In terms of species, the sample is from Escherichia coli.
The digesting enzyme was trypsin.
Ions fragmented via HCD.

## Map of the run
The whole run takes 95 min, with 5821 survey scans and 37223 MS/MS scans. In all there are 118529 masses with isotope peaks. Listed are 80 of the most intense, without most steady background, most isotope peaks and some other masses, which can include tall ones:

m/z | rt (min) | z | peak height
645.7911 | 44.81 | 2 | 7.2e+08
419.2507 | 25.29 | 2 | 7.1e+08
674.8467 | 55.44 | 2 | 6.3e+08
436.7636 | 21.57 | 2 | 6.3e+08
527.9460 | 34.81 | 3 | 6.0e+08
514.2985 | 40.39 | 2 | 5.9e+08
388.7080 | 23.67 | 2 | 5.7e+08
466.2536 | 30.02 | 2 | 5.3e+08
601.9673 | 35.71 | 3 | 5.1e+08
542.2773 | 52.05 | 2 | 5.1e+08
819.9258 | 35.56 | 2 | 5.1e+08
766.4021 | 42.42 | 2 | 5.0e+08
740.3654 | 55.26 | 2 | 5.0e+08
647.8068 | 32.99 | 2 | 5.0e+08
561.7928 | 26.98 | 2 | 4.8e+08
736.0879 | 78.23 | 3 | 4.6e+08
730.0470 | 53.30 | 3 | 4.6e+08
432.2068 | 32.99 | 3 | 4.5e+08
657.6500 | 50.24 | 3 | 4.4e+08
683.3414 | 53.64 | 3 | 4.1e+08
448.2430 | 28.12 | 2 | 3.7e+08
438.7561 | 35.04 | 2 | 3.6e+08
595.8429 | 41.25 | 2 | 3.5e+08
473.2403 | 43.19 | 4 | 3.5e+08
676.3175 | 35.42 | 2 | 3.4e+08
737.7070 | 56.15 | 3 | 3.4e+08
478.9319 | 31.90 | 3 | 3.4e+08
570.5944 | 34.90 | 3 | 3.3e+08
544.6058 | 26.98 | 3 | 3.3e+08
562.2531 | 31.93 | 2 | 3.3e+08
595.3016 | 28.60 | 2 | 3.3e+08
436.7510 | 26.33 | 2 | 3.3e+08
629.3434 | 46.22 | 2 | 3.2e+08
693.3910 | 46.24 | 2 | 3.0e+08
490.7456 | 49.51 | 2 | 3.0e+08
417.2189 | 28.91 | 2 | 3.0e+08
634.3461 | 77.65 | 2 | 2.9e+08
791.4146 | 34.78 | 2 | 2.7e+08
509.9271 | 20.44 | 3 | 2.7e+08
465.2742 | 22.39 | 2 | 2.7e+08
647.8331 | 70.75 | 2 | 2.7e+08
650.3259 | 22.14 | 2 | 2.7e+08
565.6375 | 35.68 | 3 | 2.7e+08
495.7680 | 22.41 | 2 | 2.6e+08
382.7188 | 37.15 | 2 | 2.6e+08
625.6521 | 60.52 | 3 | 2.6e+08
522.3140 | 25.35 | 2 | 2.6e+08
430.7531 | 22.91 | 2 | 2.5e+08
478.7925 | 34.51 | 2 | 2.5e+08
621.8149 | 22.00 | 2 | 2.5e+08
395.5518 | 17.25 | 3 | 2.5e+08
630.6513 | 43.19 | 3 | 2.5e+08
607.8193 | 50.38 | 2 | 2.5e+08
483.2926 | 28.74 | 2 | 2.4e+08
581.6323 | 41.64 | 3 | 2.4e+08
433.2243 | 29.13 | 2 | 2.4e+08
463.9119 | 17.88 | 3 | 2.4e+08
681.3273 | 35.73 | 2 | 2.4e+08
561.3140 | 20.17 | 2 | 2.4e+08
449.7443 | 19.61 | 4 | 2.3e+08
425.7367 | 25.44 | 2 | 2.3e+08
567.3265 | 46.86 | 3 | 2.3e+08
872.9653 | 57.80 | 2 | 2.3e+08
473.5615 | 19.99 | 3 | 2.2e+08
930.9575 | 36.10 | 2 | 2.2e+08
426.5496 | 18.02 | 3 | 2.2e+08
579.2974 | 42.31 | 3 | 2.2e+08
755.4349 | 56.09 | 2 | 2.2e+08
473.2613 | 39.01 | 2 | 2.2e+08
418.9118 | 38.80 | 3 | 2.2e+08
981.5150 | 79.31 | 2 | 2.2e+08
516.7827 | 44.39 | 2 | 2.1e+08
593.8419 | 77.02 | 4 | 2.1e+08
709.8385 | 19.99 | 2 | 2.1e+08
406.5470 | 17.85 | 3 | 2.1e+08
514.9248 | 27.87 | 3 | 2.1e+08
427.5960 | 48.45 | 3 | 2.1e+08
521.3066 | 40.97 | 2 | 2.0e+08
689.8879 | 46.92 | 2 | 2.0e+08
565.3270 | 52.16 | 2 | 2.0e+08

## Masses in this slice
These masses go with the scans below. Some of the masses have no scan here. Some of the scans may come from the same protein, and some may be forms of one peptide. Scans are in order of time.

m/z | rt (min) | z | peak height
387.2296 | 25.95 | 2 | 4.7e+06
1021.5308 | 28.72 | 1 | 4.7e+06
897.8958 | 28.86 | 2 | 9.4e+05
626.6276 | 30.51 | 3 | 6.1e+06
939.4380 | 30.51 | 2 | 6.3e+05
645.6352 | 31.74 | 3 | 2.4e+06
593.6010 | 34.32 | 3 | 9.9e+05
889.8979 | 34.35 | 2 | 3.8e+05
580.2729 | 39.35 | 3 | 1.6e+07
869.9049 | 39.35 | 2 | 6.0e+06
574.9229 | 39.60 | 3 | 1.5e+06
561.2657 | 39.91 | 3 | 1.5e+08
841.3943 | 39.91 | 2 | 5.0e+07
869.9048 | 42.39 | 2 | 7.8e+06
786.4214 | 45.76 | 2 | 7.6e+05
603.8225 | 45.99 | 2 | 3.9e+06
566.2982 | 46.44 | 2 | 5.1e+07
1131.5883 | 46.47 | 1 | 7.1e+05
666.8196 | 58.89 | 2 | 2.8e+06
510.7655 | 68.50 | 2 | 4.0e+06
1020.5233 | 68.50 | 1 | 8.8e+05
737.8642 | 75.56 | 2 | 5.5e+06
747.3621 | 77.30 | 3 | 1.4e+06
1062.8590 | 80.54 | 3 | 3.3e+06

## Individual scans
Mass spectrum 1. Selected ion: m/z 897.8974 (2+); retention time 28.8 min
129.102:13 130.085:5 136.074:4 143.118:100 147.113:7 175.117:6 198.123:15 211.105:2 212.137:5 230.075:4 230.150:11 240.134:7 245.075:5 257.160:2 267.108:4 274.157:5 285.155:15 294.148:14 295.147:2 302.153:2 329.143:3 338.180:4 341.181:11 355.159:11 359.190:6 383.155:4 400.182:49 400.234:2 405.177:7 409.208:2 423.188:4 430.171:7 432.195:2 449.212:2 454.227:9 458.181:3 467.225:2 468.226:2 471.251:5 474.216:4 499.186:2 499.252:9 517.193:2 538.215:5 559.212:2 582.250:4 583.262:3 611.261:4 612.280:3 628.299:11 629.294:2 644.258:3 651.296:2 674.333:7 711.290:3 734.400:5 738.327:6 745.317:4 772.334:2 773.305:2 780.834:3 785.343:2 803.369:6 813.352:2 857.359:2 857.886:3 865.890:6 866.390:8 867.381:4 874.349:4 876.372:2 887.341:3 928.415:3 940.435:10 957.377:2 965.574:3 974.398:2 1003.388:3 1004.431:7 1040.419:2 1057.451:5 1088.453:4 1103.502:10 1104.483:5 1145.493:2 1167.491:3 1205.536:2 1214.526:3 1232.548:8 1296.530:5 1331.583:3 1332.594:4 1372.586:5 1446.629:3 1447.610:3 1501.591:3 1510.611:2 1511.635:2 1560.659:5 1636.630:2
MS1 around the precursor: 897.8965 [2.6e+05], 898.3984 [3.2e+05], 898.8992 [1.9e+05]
Candidate: (+57.02)-LNDVEYHESIDEM(+15.99)K, probability 75%
Protein: Bacterioferritin (bfr, P0ABD3), if the peptide is right
Marked peaks:
  129.102 y(1)-18
  130.085 y(1)-17
  136.074 imm Y
  143.118 a(1)
  147.113 y(1)
  230.075 ND internal
  230.150 y(2)-64
  245.075 DE internal
  257.160 a(2)
  267.108 HE internal
  285.155 b(2)
  294.148 y(2)
  329.143 NDV internal
  359.190 y(3)-64
  383.155 b(3)-17
  400.182 b(3)
  405.177 y(3)-18
  423.188 y(3)
  430.171 EYH internal
  467.225 HESI internal
  471.251 a(4)
  474.216 y(4)-64
  499.252 b(4)
  538.215 y(4)
  559.212 EYHE internal
  611.261 b(5)-17
  628.299 b(5)
  629.294 b(10)^2
  651.296 y(5)
  674.333 y(6)-64
  738.327 y(6)
  803.369 y(7)-64
  865.890 precursor-64^2
  866.390 precursor-64^2 isotope
  867.381 y(7)
  928.415 b(7)
  940.435 y(8)-64
  1004.431 y(8)
  1040.419 b(8)-17
  1057.451 b(8)
  1103.502 y(9)-64
  1167.491 y(9)
  1296.530 y(10)
  1372.586 b(11)
  1446.629 y(12)-64
  1510.611 y(12)

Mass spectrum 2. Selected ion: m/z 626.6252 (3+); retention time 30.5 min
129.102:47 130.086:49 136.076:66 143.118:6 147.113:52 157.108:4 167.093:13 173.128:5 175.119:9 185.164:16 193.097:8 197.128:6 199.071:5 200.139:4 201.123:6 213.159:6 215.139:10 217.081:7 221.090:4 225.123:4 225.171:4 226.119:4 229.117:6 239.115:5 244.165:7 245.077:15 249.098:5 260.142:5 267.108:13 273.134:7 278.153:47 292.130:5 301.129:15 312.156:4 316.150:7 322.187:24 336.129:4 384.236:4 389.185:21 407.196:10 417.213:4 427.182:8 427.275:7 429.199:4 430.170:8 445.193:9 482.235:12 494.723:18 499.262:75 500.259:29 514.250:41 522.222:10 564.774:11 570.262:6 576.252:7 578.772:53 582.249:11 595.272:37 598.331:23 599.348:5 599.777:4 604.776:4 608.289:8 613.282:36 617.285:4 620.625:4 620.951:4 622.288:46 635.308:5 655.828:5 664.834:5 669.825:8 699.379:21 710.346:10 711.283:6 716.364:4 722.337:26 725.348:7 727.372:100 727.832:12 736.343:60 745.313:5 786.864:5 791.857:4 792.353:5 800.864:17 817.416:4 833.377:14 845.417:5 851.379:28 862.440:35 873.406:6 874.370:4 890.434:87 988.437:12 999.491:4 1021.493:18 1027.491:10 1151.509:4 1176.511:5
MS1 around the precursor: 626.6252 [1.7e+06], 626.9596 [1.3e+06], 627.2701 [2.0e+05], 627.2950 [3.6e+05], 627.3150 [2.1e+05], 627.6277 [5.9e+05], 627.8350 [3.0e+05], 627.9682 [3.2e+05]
Candidate: RLNDVEYHESIDEMK, probability 90%
Protein: Bacterioferritin (bfr, P0ABD3)
Marked peaks:
  129.102 y(1)-18
  130.086 y(1)-17
  136.076 imm Y
  147.113 y(1)
  173.128 SI-28 internal
  199.071 ES-18 internal
  201.123 SI internal
  217.081 ES internal
  229.117 VE internal
  239.115 HE-28 internal
  245.077 DE internal
  249.098 HE-18 internal
  260.142 y(2)-18
  267.108 HE internal
  273.134 YH-28 internal
  278.153 y(2)
  301.129 YH internal
  316.150 SID internal
  384.236 b(3)
  389.185 y(3)-18
  407.196 y(3)
  430.170 EYH internal
  445.193 ESID internal
  482.235 b(4)-17
  494.723 y(8)^2
  499.262 b(4)
  514.250 b(8)^2
  522.222 y(4)
  570.262 b(9)-17^2
  576.252 y(9)^2
  578.772 b(9)^2
  598.331 b(5)
  613.282 b(10)-18^2
  620.625 precursor-18^3
  620.951 precursor-17^3
  622.288 b(10)^2
  635.308 y(5)
  669.825 b(11)-18^2
  699.379 a(6)
  710.346 b(6)-17
  722.337 y(6)
  727.372 b(6)
  727.832 b(12)-17^2
  736.343 b(12)^2
  791.857 b(13)-18^2
  792.353 b(13)-17^2
  800.864 b(13)^2
  833.377 y(7)-18
  851.379 y(7)
  862.440 a(7)
  873.406 b(7)-17
  890.434 b(7)
  988.437 y(8)
  1027.491 b(8)
  1151.509 y(9)

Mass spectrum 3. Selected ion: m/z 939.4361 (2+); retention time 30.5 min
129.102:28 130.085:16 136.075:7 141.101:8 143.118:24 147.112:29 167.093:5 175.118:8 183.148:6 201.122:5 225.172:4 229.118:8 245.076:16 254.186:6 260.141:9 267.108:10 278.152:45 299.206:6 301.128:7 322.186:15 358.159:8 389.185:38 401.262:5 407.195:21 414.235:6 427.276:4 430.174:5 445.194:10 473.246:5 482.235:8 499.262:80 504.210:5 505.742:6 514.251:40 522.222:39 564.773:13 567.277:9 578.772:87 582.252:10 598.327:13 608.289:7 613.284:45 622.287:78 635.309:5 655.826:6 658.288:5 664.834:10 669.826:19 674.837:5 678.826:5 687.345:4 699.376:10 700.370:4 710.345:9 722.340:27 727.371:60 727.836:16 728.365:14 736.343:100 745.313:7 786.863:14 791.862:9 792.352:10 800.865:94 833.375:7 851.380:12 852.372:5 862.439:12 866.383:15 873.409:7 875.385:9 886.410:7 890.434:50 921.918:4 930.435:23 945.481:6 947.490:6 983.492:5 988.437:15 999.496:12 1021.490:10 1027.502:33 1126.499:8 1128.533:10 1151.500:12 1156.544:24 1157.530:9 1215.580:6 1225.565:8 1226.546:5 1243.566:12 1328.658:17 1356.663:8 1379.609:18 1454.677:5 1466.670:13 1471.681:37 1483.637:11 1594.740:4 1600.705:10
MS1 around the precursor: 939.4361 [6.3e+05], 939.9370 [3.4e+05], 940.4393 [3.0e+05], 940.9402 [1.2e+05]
The same neutral mass as scan 2, in a different charge state and at about the same time. Shared peaks include scan 2's y(2), y(3), y(4), y(5), y(6), y(7), y(8) and y(9).
Candidate: RLNDVEYHESIDEMK, probability 99%
Protein: Bacterioferritin (bfr, P0ABD3)
Marked peaks:
  129.102 y(1)-18
  130.085 y(1)-17
  136.075 imm Y
  147.112 y(1)
  201.122 SI internal
  229.118 VE internal
  245.076 DE internal
  260.141 y(2)-18
  267.108 HE internal
  278.152 y(2)
  301.128 YH internal
  358.159 IDE internal
  389.185 y(3)-18
  407.195 y(3)
  430.174 EYH internal
  445.194 ESID internal
  482.235 b(4)-17
  499.262 b(4)
  504.210 y(4)-18
  514.251 b(8)^2
  522.222 y(4)
  578.772 b(9)^2
  598.327 b(5)
  613.284 b(10)-18^2
  622.287 b(10)^2
  635.309 y(5)
  669.826 b(11)-18^2
  678.826 b(11)^2
  699.376 a(6)
  710.345 b(6)-17
  722.340 y(6)
  727.371 b(6)
  727.836 b(12)-17^2
  736.343 b(12)^2
  791.862 b(13)-18^2
  792.352 b(13)-17^2
  800.865 b(13)^2
  833.375 y(7)-18
  851.380 y(7)
  862.439 a(7)
  866.383 b(14)^2
  873.409 b(7)-17
  890.434 b(7)
  930.435 precursor-18^2
  988.437 y(8)
  999.496 a(8)
  1027.502 b(8)
  1128.533 a(9)
  1151.500 y(9)
  1156.544 b(9)
  1215.580 a(10)
  1225.565 b(10)-18
  1226.546 b(10)-17
  1243.566 b(10)
  1328.658 a(11)
  1356.663 b(11)
  1379.609 y(11)
  1471.681 b(12)

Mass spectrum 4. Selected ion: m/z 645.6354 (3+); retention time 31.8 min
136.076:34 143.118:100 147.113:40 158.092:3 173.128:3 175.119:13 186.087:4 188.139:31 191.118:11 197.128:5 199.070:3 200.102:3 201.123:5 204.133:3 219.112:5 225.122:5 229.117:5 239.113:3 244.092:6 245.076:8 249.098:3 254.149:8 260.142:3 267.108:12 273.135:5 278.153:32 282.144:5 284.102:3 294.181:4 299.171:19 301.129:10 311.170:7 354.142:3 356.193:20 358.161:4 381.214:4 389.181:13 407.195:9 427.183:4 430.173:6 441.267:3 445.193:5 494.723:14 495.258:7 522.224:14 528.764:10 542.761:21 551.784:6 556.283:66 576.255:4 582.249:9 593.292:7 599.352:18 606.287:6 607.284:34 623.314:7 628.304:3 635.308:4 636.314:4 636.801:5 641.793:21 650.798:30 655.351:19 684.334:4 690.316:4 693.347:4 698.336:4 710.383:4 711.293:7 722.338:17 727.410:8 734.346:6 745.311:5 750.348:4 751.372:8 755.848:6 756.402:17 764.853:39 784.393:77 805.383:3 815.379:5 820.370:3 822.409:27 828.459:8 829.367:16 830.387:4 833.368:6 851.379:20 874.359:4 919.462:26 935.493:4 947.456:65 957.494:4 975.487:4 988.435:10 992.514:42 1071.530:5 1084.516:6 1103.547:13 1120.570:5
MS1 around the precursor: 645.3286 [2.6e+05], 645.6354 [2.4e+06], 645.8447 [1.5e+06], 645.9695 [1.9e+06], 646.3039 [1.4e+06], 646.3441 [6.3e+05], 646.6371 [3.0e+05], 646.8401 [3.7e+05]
Relative to scan 3, this peptide measures about 57.03 Da heavier. The peaks in common include scan 3's y(1), y(2), y(3), y(4), y(5), y(6), y(7) and y(8). Shifted by that mass: scan 3's b(4) to 556.283, b(5) to 655.351, b(6) to 784.393, b(7) to 947.456, b(8) to 1084.516.
Candidate: (+57.02)-RLNDVEYHESIDEMK, probability 65%
Protein: Bacterioferritin (bfr, P0ABD3), if the peptide is right
Marked peaks:
  136.076 imm Y
  147.113 y(1)
  173.128 SI-28 internal
  201.123 SI internal
  229.117 VE internal
  239.113 HE-28 internal
  245.076 DE internal
  249.098 HE-18 internal
  260.142 y(2)-18
  267.108 HE internal
  273.135 YH-28 internal
  278.153 y(2)
  301.129 YH internal
  354.142 HES internal
  358.161 IDE internal
  389.181 y(3)-18
  407.195 y(3)
  430.173 EYH internal
  445.193 ESID internal
  494.723 y(8)^2
  522.224 y(4)
  542.761 b(8)^2
  556.283 b(4)
  576.255 y(9)^2
  607.284 b(9)^2
  635.308 y(5)
  641.793 b(10)-18^2
  650.798 b(10)^2
  655.351 b(5)
  690.316 y(11)^2
  698.336 b(11)-18^2
  722.338 y(6)
  755.848 b(12)-18^2
  756.402 a(6)
  764.853 b(12)^2
  784.393 b(6)
  820.370 b(13)-18^2
  833.368 y(7)-18
  851.379 y(7)
  919.462 a(7)
  947.456 b(7)
  988.435 y(8)
  1084.516 b(8)

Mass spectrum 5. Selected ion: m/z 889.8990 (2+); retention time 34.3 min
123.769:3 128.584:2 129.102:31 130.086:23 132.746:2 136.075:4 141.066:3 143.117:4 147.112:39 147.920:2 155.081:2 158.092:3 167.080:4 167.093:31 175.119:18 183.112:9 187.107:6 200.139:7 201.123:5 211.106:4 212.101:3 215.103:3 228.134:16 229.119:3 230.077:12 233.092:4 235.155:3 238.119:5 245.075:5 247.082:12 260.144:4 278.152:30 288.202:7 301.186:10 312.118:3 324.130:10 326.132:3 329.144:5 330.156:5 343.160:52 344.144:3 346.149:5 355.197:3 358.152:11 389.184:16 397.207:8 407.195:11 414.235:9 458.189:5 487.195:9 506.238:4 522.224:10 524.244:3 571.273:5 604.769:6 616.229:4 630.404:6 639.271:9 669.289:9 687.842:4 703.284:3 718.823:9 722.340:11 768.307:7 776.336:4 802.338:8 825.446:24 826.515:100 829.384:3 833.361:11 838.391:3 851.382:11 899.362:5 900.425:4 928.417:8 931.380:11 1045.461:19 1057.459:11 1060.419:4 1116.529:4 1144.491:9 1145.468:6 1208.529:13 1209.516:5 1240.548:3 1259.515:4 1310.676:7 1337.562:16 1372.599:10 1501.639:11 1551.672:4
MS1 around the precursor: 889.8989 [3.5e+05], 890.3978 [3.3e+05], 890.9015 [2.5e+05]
Against scan 2, the neutral mass is about 99.07 Da lighter. The peaks in common include scan 2's y(1), y(2), y(3), y(4), y(6) and y(7). Moved by the same mass: that scan's b(8) to 928.417 (b(7) here).
Candidate: LNDVEYH(+57.02)ESIDEMK, probability 90%
Protein: Bacterioferritin (bfr, P0ABD3)
Marked peaks:
  129.102 y(1)-18
  130.086 y(1)-17
  136.075 imm Y
  147.112 y(1)
  183.112 SI-18 internal
  187.107 DV-28 internal
  200.139 a(2)
  201.123 SI internal
  211.106 b(2)-17
  215.103 DV internal
  228.134 b(2)
  229.119 VE internal
  230.077 ND internal
  245.075 DE internal
  260.144 y(2)-18
  278.152 y(2)
  324.130 H(+57.02)E internal
  326.132 b(3)-17
  329.144 NDV internal
  330.156 YH(+57.02)-28 internal
  343.160 b(3)
  344.144 DVE internal
  358.152 YH(+57.02) internal
  389.184 y(3)-18
  407.195 y(3)
  458.189 NDVE internal
  487.195 EYH(+57.02) internal
  522.224 y(4)
  524.244 H(+57.02)ESI internal
  571.273 b(5)
  604.769 y(9)^2
  669.289 y(10)^2
  718.823 y(11)^2
  722.340 y(6)
  776.336 y(12)^2
  833.361 y(13)^2
  851.382 y(7)
  900.425 a(7)
  928.417 b(7)
  1045.461 y(8)
  1057.459 b(8)
  1144.491 b(9)
  1208.529 y(9)
  1240.548 b(10)-17
  1337.562 y(10)
  1372.599 b(11)
  1501.639 b(12)
  1551.672 y(12)

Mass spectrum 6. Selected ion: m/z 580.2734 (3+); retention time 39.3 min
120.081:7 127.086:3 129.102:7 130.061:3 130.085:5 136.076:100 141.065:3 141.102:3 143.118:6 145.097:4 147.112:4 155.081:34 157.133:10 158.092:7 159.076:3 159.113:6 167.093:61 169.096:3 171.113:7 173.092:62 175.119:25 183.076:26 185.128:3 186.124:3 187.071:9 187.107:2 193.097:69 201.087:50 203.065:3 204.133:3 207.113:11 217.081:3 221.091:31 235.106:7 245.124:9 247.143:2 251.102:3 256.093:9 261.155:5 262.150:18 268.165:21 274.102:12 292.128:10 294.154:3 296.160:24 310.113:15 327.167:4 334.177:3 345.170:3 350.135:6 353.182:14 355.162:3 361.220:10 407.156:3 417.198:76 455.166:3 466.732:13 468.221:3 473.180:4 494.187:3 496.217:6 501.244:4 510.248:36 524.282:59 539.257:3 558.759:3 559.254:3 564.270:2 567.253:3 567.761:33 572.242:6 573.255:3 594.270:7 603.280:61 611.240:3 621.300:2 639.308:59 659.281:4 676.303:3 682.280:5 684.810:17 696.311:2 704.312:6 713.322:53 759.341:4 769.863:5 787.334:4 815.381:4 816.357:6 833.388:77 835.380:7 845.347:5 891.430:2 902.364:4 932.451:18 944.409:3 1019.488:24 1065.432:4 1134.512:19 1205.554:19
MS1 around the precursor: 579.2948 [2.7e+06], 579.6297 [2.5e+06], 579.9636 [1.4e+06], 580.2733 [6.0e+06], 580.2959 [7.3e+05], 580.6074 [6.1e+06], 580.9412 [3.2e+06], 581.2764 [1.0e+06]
Candidate: EAIGYADSVH(+57.02)DYVSR, probability 90%
Protein: Bacterioferritin (bfr, P0ABD3)
Marked peaks:
  136.076 imm Y
  143.118 IG-28 internal
  157.133 AI-28 internal
  158.092 y(1)-17
  159.076 AD-28 internal
  159.113 SV-28 internal
  169.096 SV-18 internal
  171.113 IG internal
  173.092 a(2)
  175.119 y(1)
  183.076 b(2)-18
  185.128 AI internal
  187.071 AD internal
  187.107 SV internal
  193.097 GY-28 internal
  201.087 b(2)
  203.065 DS internal
  207.113 YA-28 internal
  221.091 GY internal
  235.106 YA internal
  245.124 y(2)-17
  256.093 ADS-18 internal
  262.150 y(2)
  274.102 ADS internal
  292.128 GYA internal
  294.154 VH(+57.02) internal
  296.160 b(3)-18
  310.113 H(+57.02)D internal
  334.177 IGY internal
  350.135 YAD internal
  353.182 b(4)-18
  361.220 y(3)
  407.156 GYAD internal
  417.198 y(6)^2
  466.732 y(7)^2
  473.180 H(+57.02)DY internal
  496.217 DSVH(+57.02) internal
  501.244 y(8)-18^2
  510.248 y(8)^2
  524.282 y(4)
  558.759 y(9)-18^2
  567.761 y(9)^2
  572.242 VH(+57.02)DY internal
  594.270 y(10)-18^2
  603.280 y(10)^2
  621.300 y(5)-18
  639.308 y(5)
  676.303 y(11)-17^2
  684.810 y(11)^2
  704.312 y(12)-18^2
  713.322 y(12)^2
  769.863 y(13)^2
  815.381 y(6)-18
  816.357 y(6)-17
  833.388 y(6)
  932.451 y(7)
  1019.488 y(8)
  1134.512 y(9)
  1205.554 y(10)

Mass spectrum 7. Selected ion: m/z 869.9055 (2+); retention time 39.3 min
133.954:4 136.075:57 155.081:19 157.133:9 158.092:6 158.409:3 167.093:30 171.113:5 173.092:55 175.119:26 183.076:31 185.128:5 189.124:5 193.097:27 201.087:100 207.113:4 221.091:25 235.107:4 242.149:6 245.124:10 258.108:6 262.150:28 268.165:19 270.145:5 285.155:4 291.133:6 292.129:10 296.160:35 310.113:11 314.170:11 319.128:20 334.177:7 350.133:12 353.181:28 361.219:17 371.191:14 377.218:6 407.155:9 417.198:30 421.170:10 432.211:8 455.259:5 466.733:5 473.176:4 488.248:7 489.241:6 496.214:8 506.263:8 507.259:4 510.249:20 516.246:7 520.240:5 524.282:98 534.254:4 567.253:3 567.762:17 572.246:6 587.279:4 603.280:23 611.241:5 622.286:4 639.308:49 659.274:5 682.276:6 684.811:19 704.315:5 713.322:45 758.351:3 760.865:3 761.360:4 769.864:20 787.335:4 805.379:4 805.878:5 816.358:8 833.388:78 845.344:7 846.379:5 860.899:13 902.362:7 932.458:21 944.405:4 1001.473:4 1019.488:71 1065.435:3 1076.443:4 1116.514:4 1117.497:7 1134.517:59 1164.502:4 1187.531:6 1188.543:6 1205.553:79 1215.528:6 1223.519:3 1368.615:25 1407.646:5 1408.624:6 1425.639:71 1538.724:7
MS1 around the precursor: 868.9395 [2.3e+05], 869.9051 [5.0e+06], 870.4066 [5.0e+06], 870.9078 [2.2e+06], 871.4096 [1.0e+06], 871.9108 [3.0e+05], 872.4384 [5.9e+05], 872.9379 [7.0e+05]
Same neutral mass as scan 6, in a different charge state and at about the same time. Recurring here: that scan's y(8)^2, y(9), y(9)^2, y(10), y(10)^2, y(11)^2, y(12)^2 and y(13)^2.
Candidate: EAIGYADSVH(+57.02)DYVSR, probability 90%
Protein: Bacterioferritin (bfr, P0ABD3)
Marked peaks:
  136.075 imm Y
  157.133 AI-28 internal
  158.092 y(1)-17
  171.113 IG internal
  173.092 a(2)
  175.119 y(1)
  183.076 b(2)-18
  185.128 AI internal
  193.097 GY-28 internal
  201.087 b(2)
  207.113 YA-28 internal
  221.091 GY internal
  235.107 YA internal
  242.149 AIG internal
  245.124 y(2)-17
  262.150 y(2)
  292.129 GYA internal
  296.160 b(3)-18
  310.113 H(+57.02)D internal
  314.170 b(3)
  334.177 IGY internal
  350.133 YAD internal
  353.181 b(4)-18
  361.219 y(3)
  371.191 b(4)
  407.155 GYAD internal
  466.733 y(7)^2
  473.176 H(+57.02)DY internal
  496.214 DSVH(+57.02) internal
  506.263 a(5)
  507.259 y(4)-17
  510.249 y(8)^2
  516.246 b(5)-18
  524.282 y(4)
  534.254 b(5)
  567.762 y(9)^2
  572.246 VH(+57.02)DY internal
  587.279 b(6)-18
  603.280 y(10)^2
  622.286 y(5)-17
  639.308 y(5)
  684.811 y(11)^2
  704.315 y(12)-18^2
  713.322 y(12)^2
  760.865 y(13)-18^2
  761.360 y(13)-18^2 isotope
  769.864 y(13)^2
  805.379 y(14)^2
  805.878 y(14)^2 isotope
  816.358 y(6)-17
  833.388 y(6)
  860.899 precursor-18^2
  932.458 y(7)
  1001.473 y(8)-18
  1019.488 y(8)
  1116.514 y(9)-18
  1117.497 y(9)-17
  1134.517 y(9)
  1187.531 a(11)
  1188.543 a(11) isotope
  1205.553 y(10)
  1215.528 b(11)
  1368.615 y(11)
  1425.639 y(12)
  1538.724 y(13)

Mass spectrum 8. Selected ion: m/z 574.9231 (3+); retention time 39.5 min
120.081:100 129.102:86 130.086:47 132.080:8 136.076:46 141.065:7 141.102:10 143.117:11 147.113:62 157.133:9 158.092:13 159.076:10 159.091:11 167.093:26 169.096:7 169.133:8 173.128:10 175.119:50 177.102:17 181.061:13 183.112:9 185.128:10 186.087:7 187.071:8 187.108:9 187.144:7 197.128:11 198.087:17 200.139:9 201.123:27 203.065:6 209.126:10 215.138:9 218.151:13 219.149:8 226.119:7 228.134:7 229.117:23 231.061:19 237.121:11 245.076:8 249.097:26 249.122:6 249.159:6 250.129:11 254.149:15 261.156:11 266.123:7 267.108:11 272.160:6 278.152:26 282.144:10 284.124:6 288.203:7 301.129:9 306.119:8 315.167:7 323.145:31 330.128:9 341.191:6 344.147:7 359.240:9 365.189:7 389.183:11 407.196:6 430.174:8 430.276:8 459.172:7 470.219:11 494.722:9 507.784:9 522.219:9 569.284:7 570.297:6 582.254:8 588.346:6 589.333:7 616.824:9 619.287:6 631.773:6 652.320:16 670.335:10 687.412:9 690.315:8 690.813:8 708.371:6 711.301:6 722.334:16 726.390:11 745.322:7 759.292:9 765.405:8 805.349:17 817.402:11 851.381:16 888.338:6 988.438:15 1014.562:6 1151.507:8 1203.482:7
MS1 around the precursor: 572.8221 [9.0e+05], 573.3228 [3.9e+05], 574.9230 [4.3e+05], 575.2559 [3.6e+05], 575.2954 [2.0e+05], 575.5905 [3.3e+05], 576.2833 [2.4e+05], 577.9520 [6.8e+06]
Relative to scan 5, the neutral mass is about 56.04 Da lighter. Recurring here: scan 5's y(1), y(2), y(3), y(4), y(6) and y(7). Shifted by that mass, divided by the ion's charge: scan 5's y(13)^2 to 805.349.
Candidate: LN(+0.98)DVEYHESIDEMK, probability 98%
Protein: Bacterioferritin (bfr, P0ABD3)
Marked peaks:
  129.102 y(1)-18
  130.086 y(1)-17
  136.076 imm Y
  147.113 y(1)
  201.123 a(2)
  229.117 b(2)
  278.152 y(2)
  330.128 N(+0.98)DV internal
  344.147 b(3)
  389.183 y(3)-18
  407.196 y(3)
  430.174 EYH internal
  459.172 N(+0.98)DVE internal
  494.722 y(8)^2
  522.219 y(4)
  631.773 y(10)-18^2
  690.315 y(11)^2
  690.813 y(11)^2 isotope
  722.334 y(6)
  805.349 y(13)^2
  851.381 y(7)
  988.438 y(8)
  1151.507 y(9)

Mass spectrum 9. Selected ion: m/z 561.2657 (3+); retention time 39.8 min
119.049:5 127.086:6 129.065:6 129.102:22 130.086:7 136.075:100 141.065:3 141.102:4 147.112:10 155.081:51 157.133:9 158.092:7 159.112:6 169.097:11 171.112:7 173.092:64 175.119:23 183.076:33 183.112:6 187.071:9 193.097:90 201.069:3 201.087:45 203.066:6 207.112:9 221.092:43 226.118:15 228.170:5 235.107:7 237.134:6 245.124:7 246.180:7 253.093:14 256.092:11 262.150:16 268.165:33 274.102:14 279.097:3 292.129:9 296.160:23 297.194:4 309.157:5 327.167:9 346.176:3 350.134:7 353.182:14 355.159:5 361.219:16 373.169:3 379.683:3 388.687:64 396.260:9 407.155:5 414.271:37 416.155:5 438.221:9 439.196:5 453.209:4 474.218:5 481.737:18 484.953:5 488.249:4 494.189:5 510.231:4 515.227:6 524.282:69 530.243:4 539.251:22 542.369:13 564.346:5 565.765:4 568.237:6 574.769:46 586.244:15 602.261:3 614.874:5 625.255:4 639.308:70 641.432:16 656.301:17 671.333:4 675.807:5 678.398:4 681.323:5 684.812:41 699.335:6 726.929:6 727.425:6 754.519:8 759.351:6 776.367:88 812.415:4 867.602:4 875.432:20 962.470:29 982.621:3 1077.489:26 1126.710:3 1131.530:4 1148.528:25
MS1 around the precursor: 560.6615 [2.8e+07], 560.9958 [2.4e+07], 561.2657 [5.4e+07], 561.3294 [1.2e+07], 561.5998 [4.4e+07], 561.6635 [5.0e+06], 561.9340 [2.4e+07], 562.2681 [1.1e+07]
Compared with scan 7, the neutral mass is about 57.02 Da lighter. Shared peaks include that scan's b(2), y(1), y(2), y(3), y(4) and y(5). Shifted by that mass, divided by the ion's charge: scan 7's y(6) to 776.367, y(7) to 875.432, y(7)^2 to 438.221, y(8) to 962.470, y(8)^2 to 481.737.
Candidate: EAIGYADSVHDYVSR, probability 99%
Protein: Bacterioferritin (bfr, P0ABD3)
Marked peaks:
  136.075 imm Y
  158.092 y(1)-17
  171.112 IG internal
  173.092 a(2)
  175.119 y(1)
  183.076 b(2)-18
  187.071 AD internal
  193.097 GY-28 internal
  201.087 b(2)
  203.066 DS internal
  207.112 YA-28 internal
  221.092 GY internal
  235.107 YA internal
  237.134 VH internal
  245.124 y(2)-17
  253.093 HD internal
  256.092 ADS-18 internal
  262.150 y(2)
  274.102 ADS internal
  279.097 DY internal
  292.129 GYA internal
  296.160 b(3)-18
  350.134 YAD internal
  353.182 b(4)-18
  361.219 y(3)
  373.169 ADSV internal
  379.683 y(6)-18^2
  388.687 y(6)^2
  407.155 GYAD internal
  416.155 HDY internal
  438.221 y(7)^2
  439.196 DSVH internal
  481.737 y(8)^2
  515.227 VHDY internal
  524.282 y(4)
  530.243 y(9)-18^2
  539.251 y(9)^2
  565.765 y(10)-18^2
  574.769 y(10)^2
  639.308 y(5)
  656.301 y(11)^2
  675.807 y(12)-18^2
  684.812 y(12)^2
  776.367 y(6)
  875.432 y(7)
  962.470 y(8)
  1077.489 y(9)
  1148.528 y(10)

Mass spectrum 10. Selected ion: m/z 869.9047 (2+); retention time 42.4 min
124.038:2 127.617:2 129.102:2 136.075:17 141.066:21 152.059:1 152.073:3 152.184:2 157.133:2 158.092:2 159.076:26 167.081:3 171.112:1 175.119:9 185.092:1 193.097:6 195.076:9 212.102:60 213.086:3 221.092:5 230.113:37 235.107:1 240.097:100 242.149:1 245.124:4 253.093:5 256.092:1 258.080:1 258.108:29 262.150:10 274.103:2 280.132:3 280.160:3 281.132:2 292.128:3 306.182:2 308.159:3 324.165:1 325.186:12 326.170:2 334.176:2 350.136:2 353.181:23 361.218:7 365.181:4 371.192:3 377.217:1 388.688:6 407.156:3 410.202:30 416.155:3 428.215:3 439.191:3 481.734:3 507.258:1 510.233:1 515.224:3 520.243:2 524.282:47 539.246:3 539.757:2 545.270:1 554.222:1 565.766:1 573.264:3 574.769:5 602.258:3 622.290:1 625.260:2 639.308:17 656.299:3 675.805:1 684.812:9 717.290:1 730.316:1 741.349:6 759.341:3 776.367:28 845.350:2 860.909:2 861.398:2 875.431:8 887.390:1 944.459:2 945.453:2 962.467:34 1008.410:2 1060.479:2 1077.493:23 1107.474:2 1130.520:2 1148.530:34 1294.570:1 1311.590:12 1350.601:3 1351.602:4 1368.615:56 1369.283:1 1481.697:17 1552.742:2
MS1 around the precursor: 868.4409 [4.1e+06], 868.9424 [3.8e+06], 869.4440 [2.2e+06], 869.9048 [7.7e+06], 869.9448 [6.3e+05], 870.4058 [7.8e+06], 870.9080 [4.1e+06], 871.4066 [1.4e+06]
Same precursor as scan 7, but 3 min later. A modification may sit on another residue here, which would move the fragments between the two sites. Shared peaks include scan 7's y(1), y(2), y(3), y(4) and y(5).
Candidate: (+57.02)-EAIGYADSVHDYVSR, probability 50% / E(+57.02)AIGYADSVHDYVSR, probability 25%
The doubt is over which residue is modified.
Protein: Bacterioferritin (bfr, P0ABD3), if the peptide is right
Marked peaks for the first candidate:
  136.075 imm Y
  158.092 y(1)-17
  159.076 a(1)
  171.112 IG internal
  175.119 y(1)
  193.097 GY-28 internal
  221.092 GY internal
  230.113 a(2)
  235.107 YA internal
  240.097 b(2)-18
  242.149 AIG internal
  245.124 y(2)-17
  253.093 HD internal
  256.092 ADS-18 internal
  258.108 b(2)
  262.150 y(2)
  274.103 ADS internal
  292.128 GYA internal
  324.165 SVH internal
  334.176 IGY internal
  350.136 YAD internal
  353.181 b(3)-18
  361.218 y(3)
  371.192 b(3)
  407.156 GYAD internal
  410.202 b(4)-18
  416.155 HDY internal
  428.215 b(4)
  439.191 DSVH internal
  481.734 y(8)^2
  507.258 y(4)-17
  515.224 VHDY internal
  524.282 y(4)
  539.246 y(9)^2
  565.766 y(10)-18^2
  573.264 b(5)-18
  574.769 y(10)^2
  639.308 y(5)
  656.299 y(11)^2
  675.805 y(12)-18^2
  684.812 y(12)^2
  741.349 y(13)^2
  776.367 y(6)
  861.398 precursor-17^2
  875.431 y(7)
  944.459 y(8)-18
  962.467 y(8)
  1077.493 y(9)
  1130.520 y(10)-18
  1148.530 y(10)
  1294.570 y(11)-17
  1311.590 y(11)
  1350.601 y(12)-18
  1351.602 y(12)-18 isotope
  1368.615 y(12)
  1481.697 y(13)
  1552.742 y(14)

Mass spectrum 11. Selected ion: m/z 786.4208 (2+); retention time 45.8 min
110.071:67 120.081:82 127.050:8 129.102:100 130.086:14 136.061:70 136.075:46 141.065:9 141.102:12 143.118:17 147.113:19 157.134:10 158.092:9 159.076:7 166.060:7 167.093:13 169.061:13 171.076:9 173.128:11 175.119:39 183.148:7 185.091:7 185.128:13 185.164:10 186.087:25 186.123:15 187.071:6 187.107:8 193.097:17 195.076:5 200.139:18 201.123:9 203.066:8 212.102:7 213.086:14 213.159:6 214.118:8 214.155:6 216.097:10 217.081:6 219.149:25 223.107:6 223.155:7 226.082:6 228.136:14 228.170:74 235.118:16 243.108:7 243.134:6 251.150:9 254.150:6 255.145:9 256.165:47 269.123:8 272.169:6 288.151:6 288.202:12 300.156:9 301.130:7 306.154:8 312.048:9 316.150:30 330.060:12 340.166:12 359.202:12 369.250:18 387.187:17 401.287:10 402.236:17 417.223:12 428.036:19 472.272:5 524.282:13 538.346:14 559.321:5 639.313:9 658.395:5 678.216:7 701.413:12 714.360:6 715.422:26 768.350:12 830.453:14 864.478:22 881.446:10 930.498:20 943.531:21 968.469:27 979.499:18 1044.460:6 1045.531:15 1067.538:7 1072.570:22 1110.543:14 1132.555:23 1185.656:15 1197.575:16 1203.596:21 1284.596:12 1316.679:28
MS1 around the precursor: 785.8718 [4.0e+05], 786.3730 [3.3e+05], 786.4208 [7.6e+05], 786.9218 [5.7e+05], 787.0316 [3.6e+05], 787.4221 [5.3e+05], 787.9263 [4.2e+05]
Candidate: SDLALELDGAK(+57.02)NLR, probability 35%
Protein: Bacterioferritin (bfr, P0ABD3), if the peptide is right
Marked peaks:
  158.092 y(1)-17
  175.119 y(1)
  203.066 b(2)
  288.202 y(2)
  316.150 b(3)
  387.187 b(4)
  472.272 y(8)^2
  658.395 y(5)
  715.422 y(6)
  830.453 y(7)
  943.531 y(8)
  1072.570 y(9)
  1185.656 y(10)

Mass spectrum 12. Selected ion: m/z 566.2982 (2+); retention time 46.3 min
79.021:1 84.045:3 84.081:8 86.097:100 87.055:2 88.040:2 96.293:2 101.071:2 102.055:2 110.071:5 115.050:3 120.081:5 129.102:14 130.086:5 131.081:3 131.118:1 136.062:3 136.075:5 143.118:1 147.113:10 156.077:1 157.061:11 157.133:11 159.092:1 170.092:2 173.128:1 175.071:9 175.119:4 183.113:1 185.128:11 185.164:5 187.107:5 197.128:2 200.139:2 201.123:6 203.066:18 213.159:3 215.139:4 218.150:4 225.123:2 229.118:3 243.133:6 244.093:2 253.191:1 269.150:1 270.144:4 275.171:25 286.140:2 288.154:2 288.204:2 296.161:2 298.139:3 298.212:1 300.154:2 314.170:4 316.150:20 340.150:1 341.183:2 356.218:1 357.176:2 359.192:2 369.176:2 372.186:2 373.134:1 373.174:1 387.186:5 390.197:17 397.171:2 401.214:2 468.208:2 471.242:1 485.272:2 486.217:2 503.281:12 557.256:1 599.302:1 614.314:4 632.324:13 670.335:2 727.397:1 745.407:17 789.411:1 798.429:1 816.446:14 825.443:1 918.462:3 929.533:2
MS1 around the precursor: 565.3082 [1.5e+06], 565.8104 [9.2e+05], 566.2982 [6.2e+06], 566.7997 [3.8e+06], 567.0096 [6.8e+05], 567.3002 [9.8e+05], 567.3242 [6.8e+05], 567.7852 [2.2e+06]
Candidate: SDLALELDGAK, probability 99%
Protein: Bacterioferritin (bfr, P0ABD3)
Marked peaks:
  84.045 imm E-18
  84.081 imm K-17
  86.097 imm L/I
  88.040 imm D
  102.055 imm E
  129.102 y(1)-18
  130.086 y(1)-17
  147.113 y(1)
  157.133 LA-28 internal
  175.071 a(2)
  185.128 LA internal
  200.139 y(2)-18
  201.123 y(2)-17
  203.066 b(2)
  215.139 LE-28 internal
  218.150 y(2)
  225.123 LE-18 internal
  229.118 DL internal
  243.133 LE internal
  244.093 DGA internal
  275.171 y(3)
  286.140 LDG internal
  288.154 a(3)
  296.161 ALE-18 internal
  298.139 b(3)-18
  298.212 LAL internal
  300.154 DLA internal
  314.170 ALE internal
  316.150 b(3)
  356.218 LEL internal
  357.176 LDGA internal
  359.192 a(4)
  369.176 b(4)-18
  372.186 y(4)-18
  373.174 y(4)-17
  387.186 b(4)
  390.197 y(4)
  471.242 LELD internal
  485.272 y(5)-18
  503.281 y(5)
  614.314 y(6)-18
  632.324 y(6)
  727.397 y(7)-18
  745.407 y(7)
  798.429 y(8)-18
  816.446 y(8)
  929.533 y(9)

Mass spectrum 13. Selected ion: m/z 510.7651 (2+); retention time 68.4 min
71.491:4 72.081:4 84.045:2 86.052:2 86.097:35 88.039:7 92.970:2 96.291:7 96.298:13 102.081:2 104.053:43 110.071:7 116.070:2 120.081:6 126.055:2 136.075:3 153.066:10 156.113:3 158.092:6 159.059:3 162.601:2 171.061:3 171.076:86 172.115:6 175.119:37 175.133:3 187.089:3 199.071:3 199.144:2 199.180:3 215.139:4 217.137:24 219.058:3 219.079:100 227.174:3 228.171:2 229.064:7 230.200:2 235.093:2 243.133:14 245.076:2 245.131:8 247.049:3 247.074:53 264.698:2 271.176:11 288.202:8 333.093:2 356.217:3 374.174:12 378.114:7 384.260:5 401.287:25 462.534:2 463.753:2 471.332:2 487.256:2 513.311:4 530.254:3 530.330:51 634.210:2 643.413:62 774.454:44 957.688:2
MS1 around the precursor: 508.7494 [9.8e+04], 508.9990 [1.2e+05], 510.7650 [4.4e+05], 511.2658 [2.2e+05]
Candidate: DMMIEILR, probability 99%
Protein: Bacterioferritin (bfr, P0ABD3)
Marked peaks:
  84.045 imm E-18
  86.097 imm L/I
  88.039 a(1)
  104.053 imm M
  158.092 y(1)-17
  175.119 y(1)
  199.180 IL-28 internal
  215.139 IE-28 internal
  217.137 MI-28 internal
  219.079 a(2)
  227.174 IL internal
  229.064 b(2)-18
  243.133 IE internal
  245.131 MI internal
  247.074 b(2)
  271.176 y(2)-17
  288.202 y(2)
  356.217 IEI internal
  374.174 MIE internal
  378.114 b(3)
  384.260 y(3)-17
  401.287 y(3)
  487.256 MIEI internal
  530.330 y(4)
  643.413 y(5)
  774.454 y(6)

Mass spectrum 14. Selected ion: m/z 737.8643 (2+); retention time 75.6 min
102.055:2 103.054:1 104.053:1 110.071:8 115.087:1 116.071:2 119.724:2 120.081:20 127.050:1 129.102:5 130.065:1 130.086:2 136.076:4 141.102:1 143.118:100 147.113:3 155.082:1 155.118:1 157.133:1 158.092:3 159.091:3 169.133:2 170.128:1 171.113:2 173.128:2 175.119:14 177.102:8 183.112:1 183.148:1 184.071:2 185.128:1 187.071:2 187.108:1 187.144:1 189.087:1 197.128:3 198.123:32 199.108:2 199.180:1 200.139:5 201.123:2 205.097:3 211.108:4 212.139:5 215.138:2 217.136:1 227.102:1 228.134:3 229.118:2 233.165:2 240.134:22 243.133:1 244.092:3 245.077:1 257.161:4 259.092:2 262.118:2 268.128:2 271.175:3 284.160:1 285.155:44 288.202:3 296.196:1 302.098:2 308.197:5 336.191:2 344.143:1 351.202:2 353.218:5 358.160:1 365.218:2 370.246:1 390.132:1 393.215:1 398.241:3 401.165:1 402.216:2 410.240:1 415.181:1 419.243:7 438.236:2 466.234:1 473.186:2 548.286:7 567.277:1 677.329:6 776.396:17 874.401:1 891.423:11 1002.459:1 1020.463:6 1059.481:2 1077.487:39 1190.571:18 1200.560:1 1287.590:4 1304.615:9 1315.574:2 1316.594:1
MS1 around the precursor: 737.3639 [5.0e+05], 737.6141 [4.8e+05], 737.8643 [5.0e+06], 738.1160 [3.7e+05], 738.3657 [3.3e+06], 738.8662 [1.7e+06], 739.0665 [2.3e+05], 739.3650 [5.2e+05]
Candidate: (+57.02)-LNIGEDVEEMLR, probability 80%
Protein: Bacterioferritin (bfr, P0ABD3), if the peptide is right
Marked peaks:
  102.055 imm E
  104.053 imm M
  143.118 a(1)
  158.092 y(1)-17
  171.113 b(1)
  175.119 y(1)
  187.071 GE internal
  200.139 NI-28 internal
  201.123 VE-28 internal
  211.108 VE-18 internal
  228.134 NI internal
  229.118 VE internal
  245.077 ED internal
  257.161 a(2)
  259.092 EE internal
  268.128 b(2)-17
  271.175 y(2)-17
  285.155 b(2)
  288.202 y(2)
  302.098 GED internal
  344.143 EDV internal
  358.160 VEE internal
  370.246 a(3)
  390.132 EEM internal
  398.241 b(3)
  401.165 GEDV internal
  402.216 y(3)-17
  415.181 IGED internal
  419.243 y(3)
  438.236 b(4)-17
  473.186 EDVE internal
  548.286 y(4)
  567.277 b(5)-17
  677.329 y(5)
  776.396 y(6)
  874.401 y(7)-17
  891.423 y(7)
  1002.459 y(8)-18
  1020.463 y(8)
  1059.481 y(9)-18
  1077.487 y(9)
  1190.571 y(10)
  1287.590 y(11)-17
  1304.615 y(11)

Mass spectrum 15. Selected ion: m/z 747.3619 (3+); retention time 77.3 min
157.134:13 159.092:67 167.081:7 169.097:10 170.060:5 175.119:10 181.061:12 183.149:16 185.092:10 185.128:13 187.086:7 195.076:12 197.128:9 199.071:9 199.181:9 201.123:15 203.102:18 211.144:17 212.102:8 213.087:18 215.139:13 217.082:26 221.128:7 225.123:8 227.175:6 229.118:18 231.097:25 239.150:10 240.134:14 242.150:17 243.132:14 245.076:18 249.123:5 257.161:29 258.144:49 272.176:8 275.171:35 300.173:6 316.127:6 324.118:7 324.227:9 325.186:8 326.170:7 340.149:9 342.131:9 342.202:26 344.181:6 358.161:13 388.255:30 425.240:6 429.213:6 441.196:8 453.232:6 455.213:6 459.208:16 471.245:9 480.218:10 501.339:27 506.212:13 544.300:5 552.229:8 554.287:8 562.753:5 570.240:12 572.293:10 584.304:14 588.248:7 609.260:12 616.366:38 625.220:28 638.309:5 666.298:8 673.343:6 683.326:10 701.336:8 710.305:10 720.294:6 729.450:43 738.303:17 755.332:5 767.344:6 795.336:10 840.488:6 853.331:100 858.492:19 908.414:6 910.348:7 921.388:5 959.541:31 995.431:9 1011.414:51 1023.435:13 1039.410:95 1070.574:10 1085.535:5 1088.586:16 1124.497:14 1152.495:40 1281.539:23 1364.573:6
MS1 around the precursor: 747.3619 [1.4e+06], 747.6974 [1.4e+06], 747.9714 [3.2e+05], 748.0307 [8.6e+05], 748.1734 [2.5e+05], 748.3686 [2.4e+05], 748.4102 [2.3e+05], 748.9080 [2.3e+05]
Candidate: DEEGH(+57.02)IDWLETELDLIQK, probability 65% / DEE(+57.02)GHIDWLETELDLIQK, probability 5%
The doubt is over which residue is modified.
Protein: Bacterioferritin (bfr, P0ABD3), if the peptide is right
Marked peaks for the first candidate:
  159.092 imm W
  199.181 LI-28 internal
  201.123 ID-28 internal
  203.102 ET-28 internal
  213.087 ET-18 internal
  215.139 LE-28 internal
  217.082 a(2)
  225.123 LE-18 internal
  227.175 LI internal
  229.118 ID internal
  231.097 ET internal
  242.150 IQ internal
  243.132 LE internal
  245.076 b(2)
  257.161 y(2)-18
  258.144 y(2)-17
  275.171 y(2)
  300.173 y(5)-17^2
  326.170 LET-18 internal
  340.149 ELD-18 internal
  342.202 LDL internal
  344.181 LET internal
  358.161 ELD internal
  388.255 y(3)
  429.213 WLE internal
  459.208 TELD internal
  471.245 ELDL internal
  480.218 GH(+57.02)ID internal
  501.339 y(4)
  616.366 y(5)
  625.220 b(5)
  710.305 a(6)
  720.294 b(6)-18
  729.450 y(6)
  738.303 b(6)
  840.488 y(7)-18
  853.331 b(7)
  858.492 y(7)
  959.541 y(8)
  1011.414 a(8)
  1039.410 b(8)
  1070.574 y(9)-18
  1088.586 y(9)
  1124.497 a(9)
  1152.495 b(9)
  1281.539 b(10)
  1364.573 b(11)-18

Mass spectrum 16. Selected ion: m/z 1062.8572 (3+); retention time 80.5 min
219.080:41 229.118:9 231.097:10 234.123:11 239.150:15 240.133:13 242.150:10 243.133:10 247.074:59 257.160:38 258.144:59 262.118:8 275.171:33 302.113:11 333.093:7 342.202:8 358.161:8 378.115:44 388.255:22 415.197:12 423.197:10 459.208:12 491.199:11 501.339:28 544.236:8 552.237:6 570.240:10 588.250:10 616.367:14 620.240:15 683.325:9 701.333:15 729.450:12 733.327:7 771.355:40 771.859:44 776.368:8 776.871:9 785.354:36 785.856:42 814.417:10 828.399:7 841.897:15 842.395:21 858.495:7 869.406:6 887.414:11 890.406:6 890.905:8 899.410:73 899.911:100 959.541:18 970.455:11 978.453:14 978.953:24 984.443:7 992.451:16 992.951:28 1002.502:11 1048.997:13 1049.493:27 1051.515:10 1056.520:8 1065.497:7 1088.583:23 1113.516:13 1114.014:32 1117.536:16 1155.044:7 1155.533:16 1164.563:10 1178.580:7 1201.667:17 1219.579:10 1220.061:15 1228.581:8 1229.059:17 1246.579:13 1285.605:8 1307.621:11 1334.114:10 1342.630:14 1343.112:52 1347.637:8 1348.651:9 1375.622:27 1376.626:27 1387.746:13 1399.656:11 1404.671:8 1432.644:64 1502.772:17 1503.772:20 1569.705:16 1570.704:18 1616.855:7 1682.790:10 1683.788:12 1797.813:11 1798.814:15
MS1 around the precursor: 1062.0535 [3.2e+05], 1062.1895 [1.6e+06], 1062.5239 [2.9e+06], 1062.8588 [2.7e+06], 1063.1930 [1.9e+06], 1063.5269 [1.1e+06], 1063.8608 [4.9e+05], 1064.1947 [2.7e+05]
Candidate: DMMIEILRDEEGHIDWLETELDLIQK via the M+2 peak, probability 99%
Protein: Bacterioferritin (bfr, P0ABD3)
Marked peaks:
  219.080 a(2)
  229.118 ID internal
  231.097 ET internal
  242.150 IQ internal
  243.133 IE internal
  247.074 b(2)
  257.160 y(2)-18
  258.144 y(2)-17
  275.171 y(2)
  302.113 DW internal
  342.202 LDL internal
  358.161 ELD internal
  378.115 b(3)
  388.255 y(3)
  415.197 IDW internal
  423.197 GHID internal
  459.208 TELD internal
  491.199 b(4)
  501.339 y(4)
  544.236 DWLE internal
  616.367 y(5)
  620.240 b(5)
  729.450 y(6)
  733.327 b(6)
  785.354 b(13)^2
  785.856 b(13)^2 isotope
  828.399 b(7)-18
  841.897 b(14)^2
  842.395 b(14)^2 isotope
  858.495 y(7)
  890.406 b(15)-18^2
  890.905 b(15)-17^2
  899.410 b(15)^2
  899.911 b(15)^2 isotope
  959.541 y(8)
  992.451 b(16)^2
  992.951 b(16)^2 isotope
  1002.502 b(8)
  1048.997 b(17)^2
  1049.493 b(17)^2 isotope
  1056.520 precursor-17^3
  1088.583 y(9)
  1113.516 b(18)^2
  1114.014 b(18)^2 isotope
  1117.536 b(9)
  1155.533 b(19)-17^2
  1201.667 y(10)
  1246.579 b(10)
  1375.622 b(11)
  1376.626 b(11) isotope
  1387.746 y(11)
  1432.644 b(12)
  1502.772 y(12)
  1503.772 y(12) isotope
  1569.705 b(13)
  1570.704 b(13) isotope
  1682.790 b(14)
  1683.788 b(14) isotope
  1797.813 b(15)
  1798.814 b(15) isotope

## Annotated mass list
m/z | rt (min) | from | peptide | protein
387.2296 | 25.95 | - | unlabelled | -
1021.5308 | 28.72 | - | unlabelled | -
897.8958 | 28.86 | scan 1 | (+57.02)-LNDVEYHESIDEM(+15.99)K (uncertain) | bfr, if the peptide is right
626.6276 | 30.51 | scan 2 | RLNDVEYHESIDEMK | bfr
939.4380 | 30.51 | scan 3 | RLNDVEYHESIDEMK | bfr
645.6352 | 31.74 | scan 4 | (+57.02)-RLNDVEYHESIDEMK (uncertain) | bfr, if the peptide is right
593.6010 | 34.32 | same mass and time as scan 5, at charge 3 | LNDVEYH(+57.02)ESIDEMK | bfr
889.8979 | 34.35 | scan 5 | LNDVEYH(+57.02)ESIDEMK | bfr
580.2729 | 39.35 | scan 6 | EAIGYADSVH(+57.02)DYVSR | bfr
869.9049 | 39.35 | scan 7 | EAIGYADSVH(+57.02)DYVSR | bfr
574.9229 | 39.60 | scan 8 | LN(+0.98)DVEYHESIDEMK | bfr
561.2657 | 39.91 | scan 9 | EAIGYADSVHDYVSR | bfr
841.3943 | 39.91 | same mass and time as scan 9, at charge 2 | EAIGYADSVHDYVSR | bfr
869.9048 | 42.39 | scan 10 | (+57.02)-EAIGYADSVHDYVSR (uncertain) | bfr, if the peptide is right
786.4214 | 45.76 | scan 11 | SDLALELDGAK(+57.02)NLR (only a guess) | bfr, if the peptide is right
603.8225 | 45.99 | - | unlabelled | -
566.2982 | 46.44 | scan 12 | SDLALELDGAK | bfr
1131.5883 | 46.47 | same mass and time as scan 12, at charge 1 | SDLALELDGAK | bfr
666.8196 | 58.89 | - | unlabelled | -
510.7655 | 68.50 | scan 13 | DMMIEILR | bfr
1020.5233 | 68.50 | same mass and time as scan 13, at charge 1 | DMMIEILR | bfr
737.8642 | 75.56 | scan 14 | (+57.02)-LNIGEDVEEMLR (uncertain) | bfr, if the peptide is right
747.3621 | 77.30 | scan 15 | DEEGH(+57.02)IDWLETELDLIQK (uncertain) | bfr, if the peptide is right
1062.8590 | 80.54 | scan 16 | DMMIEILRDEEGHIDWLETELDLIQK via the M+2 peak | bfr

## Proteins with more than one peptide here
- Scans 2, 3, 5, 6, 7, 8, 9, 12, 13 and 16: 6 peptides of Bacterioferritin (bfr, P0ABD3). These scans cover residues 39-53, 89-99 and 103-143 of its 158 residues. Scans 1, 4, 10, 11, 14 and 15 may belong here too.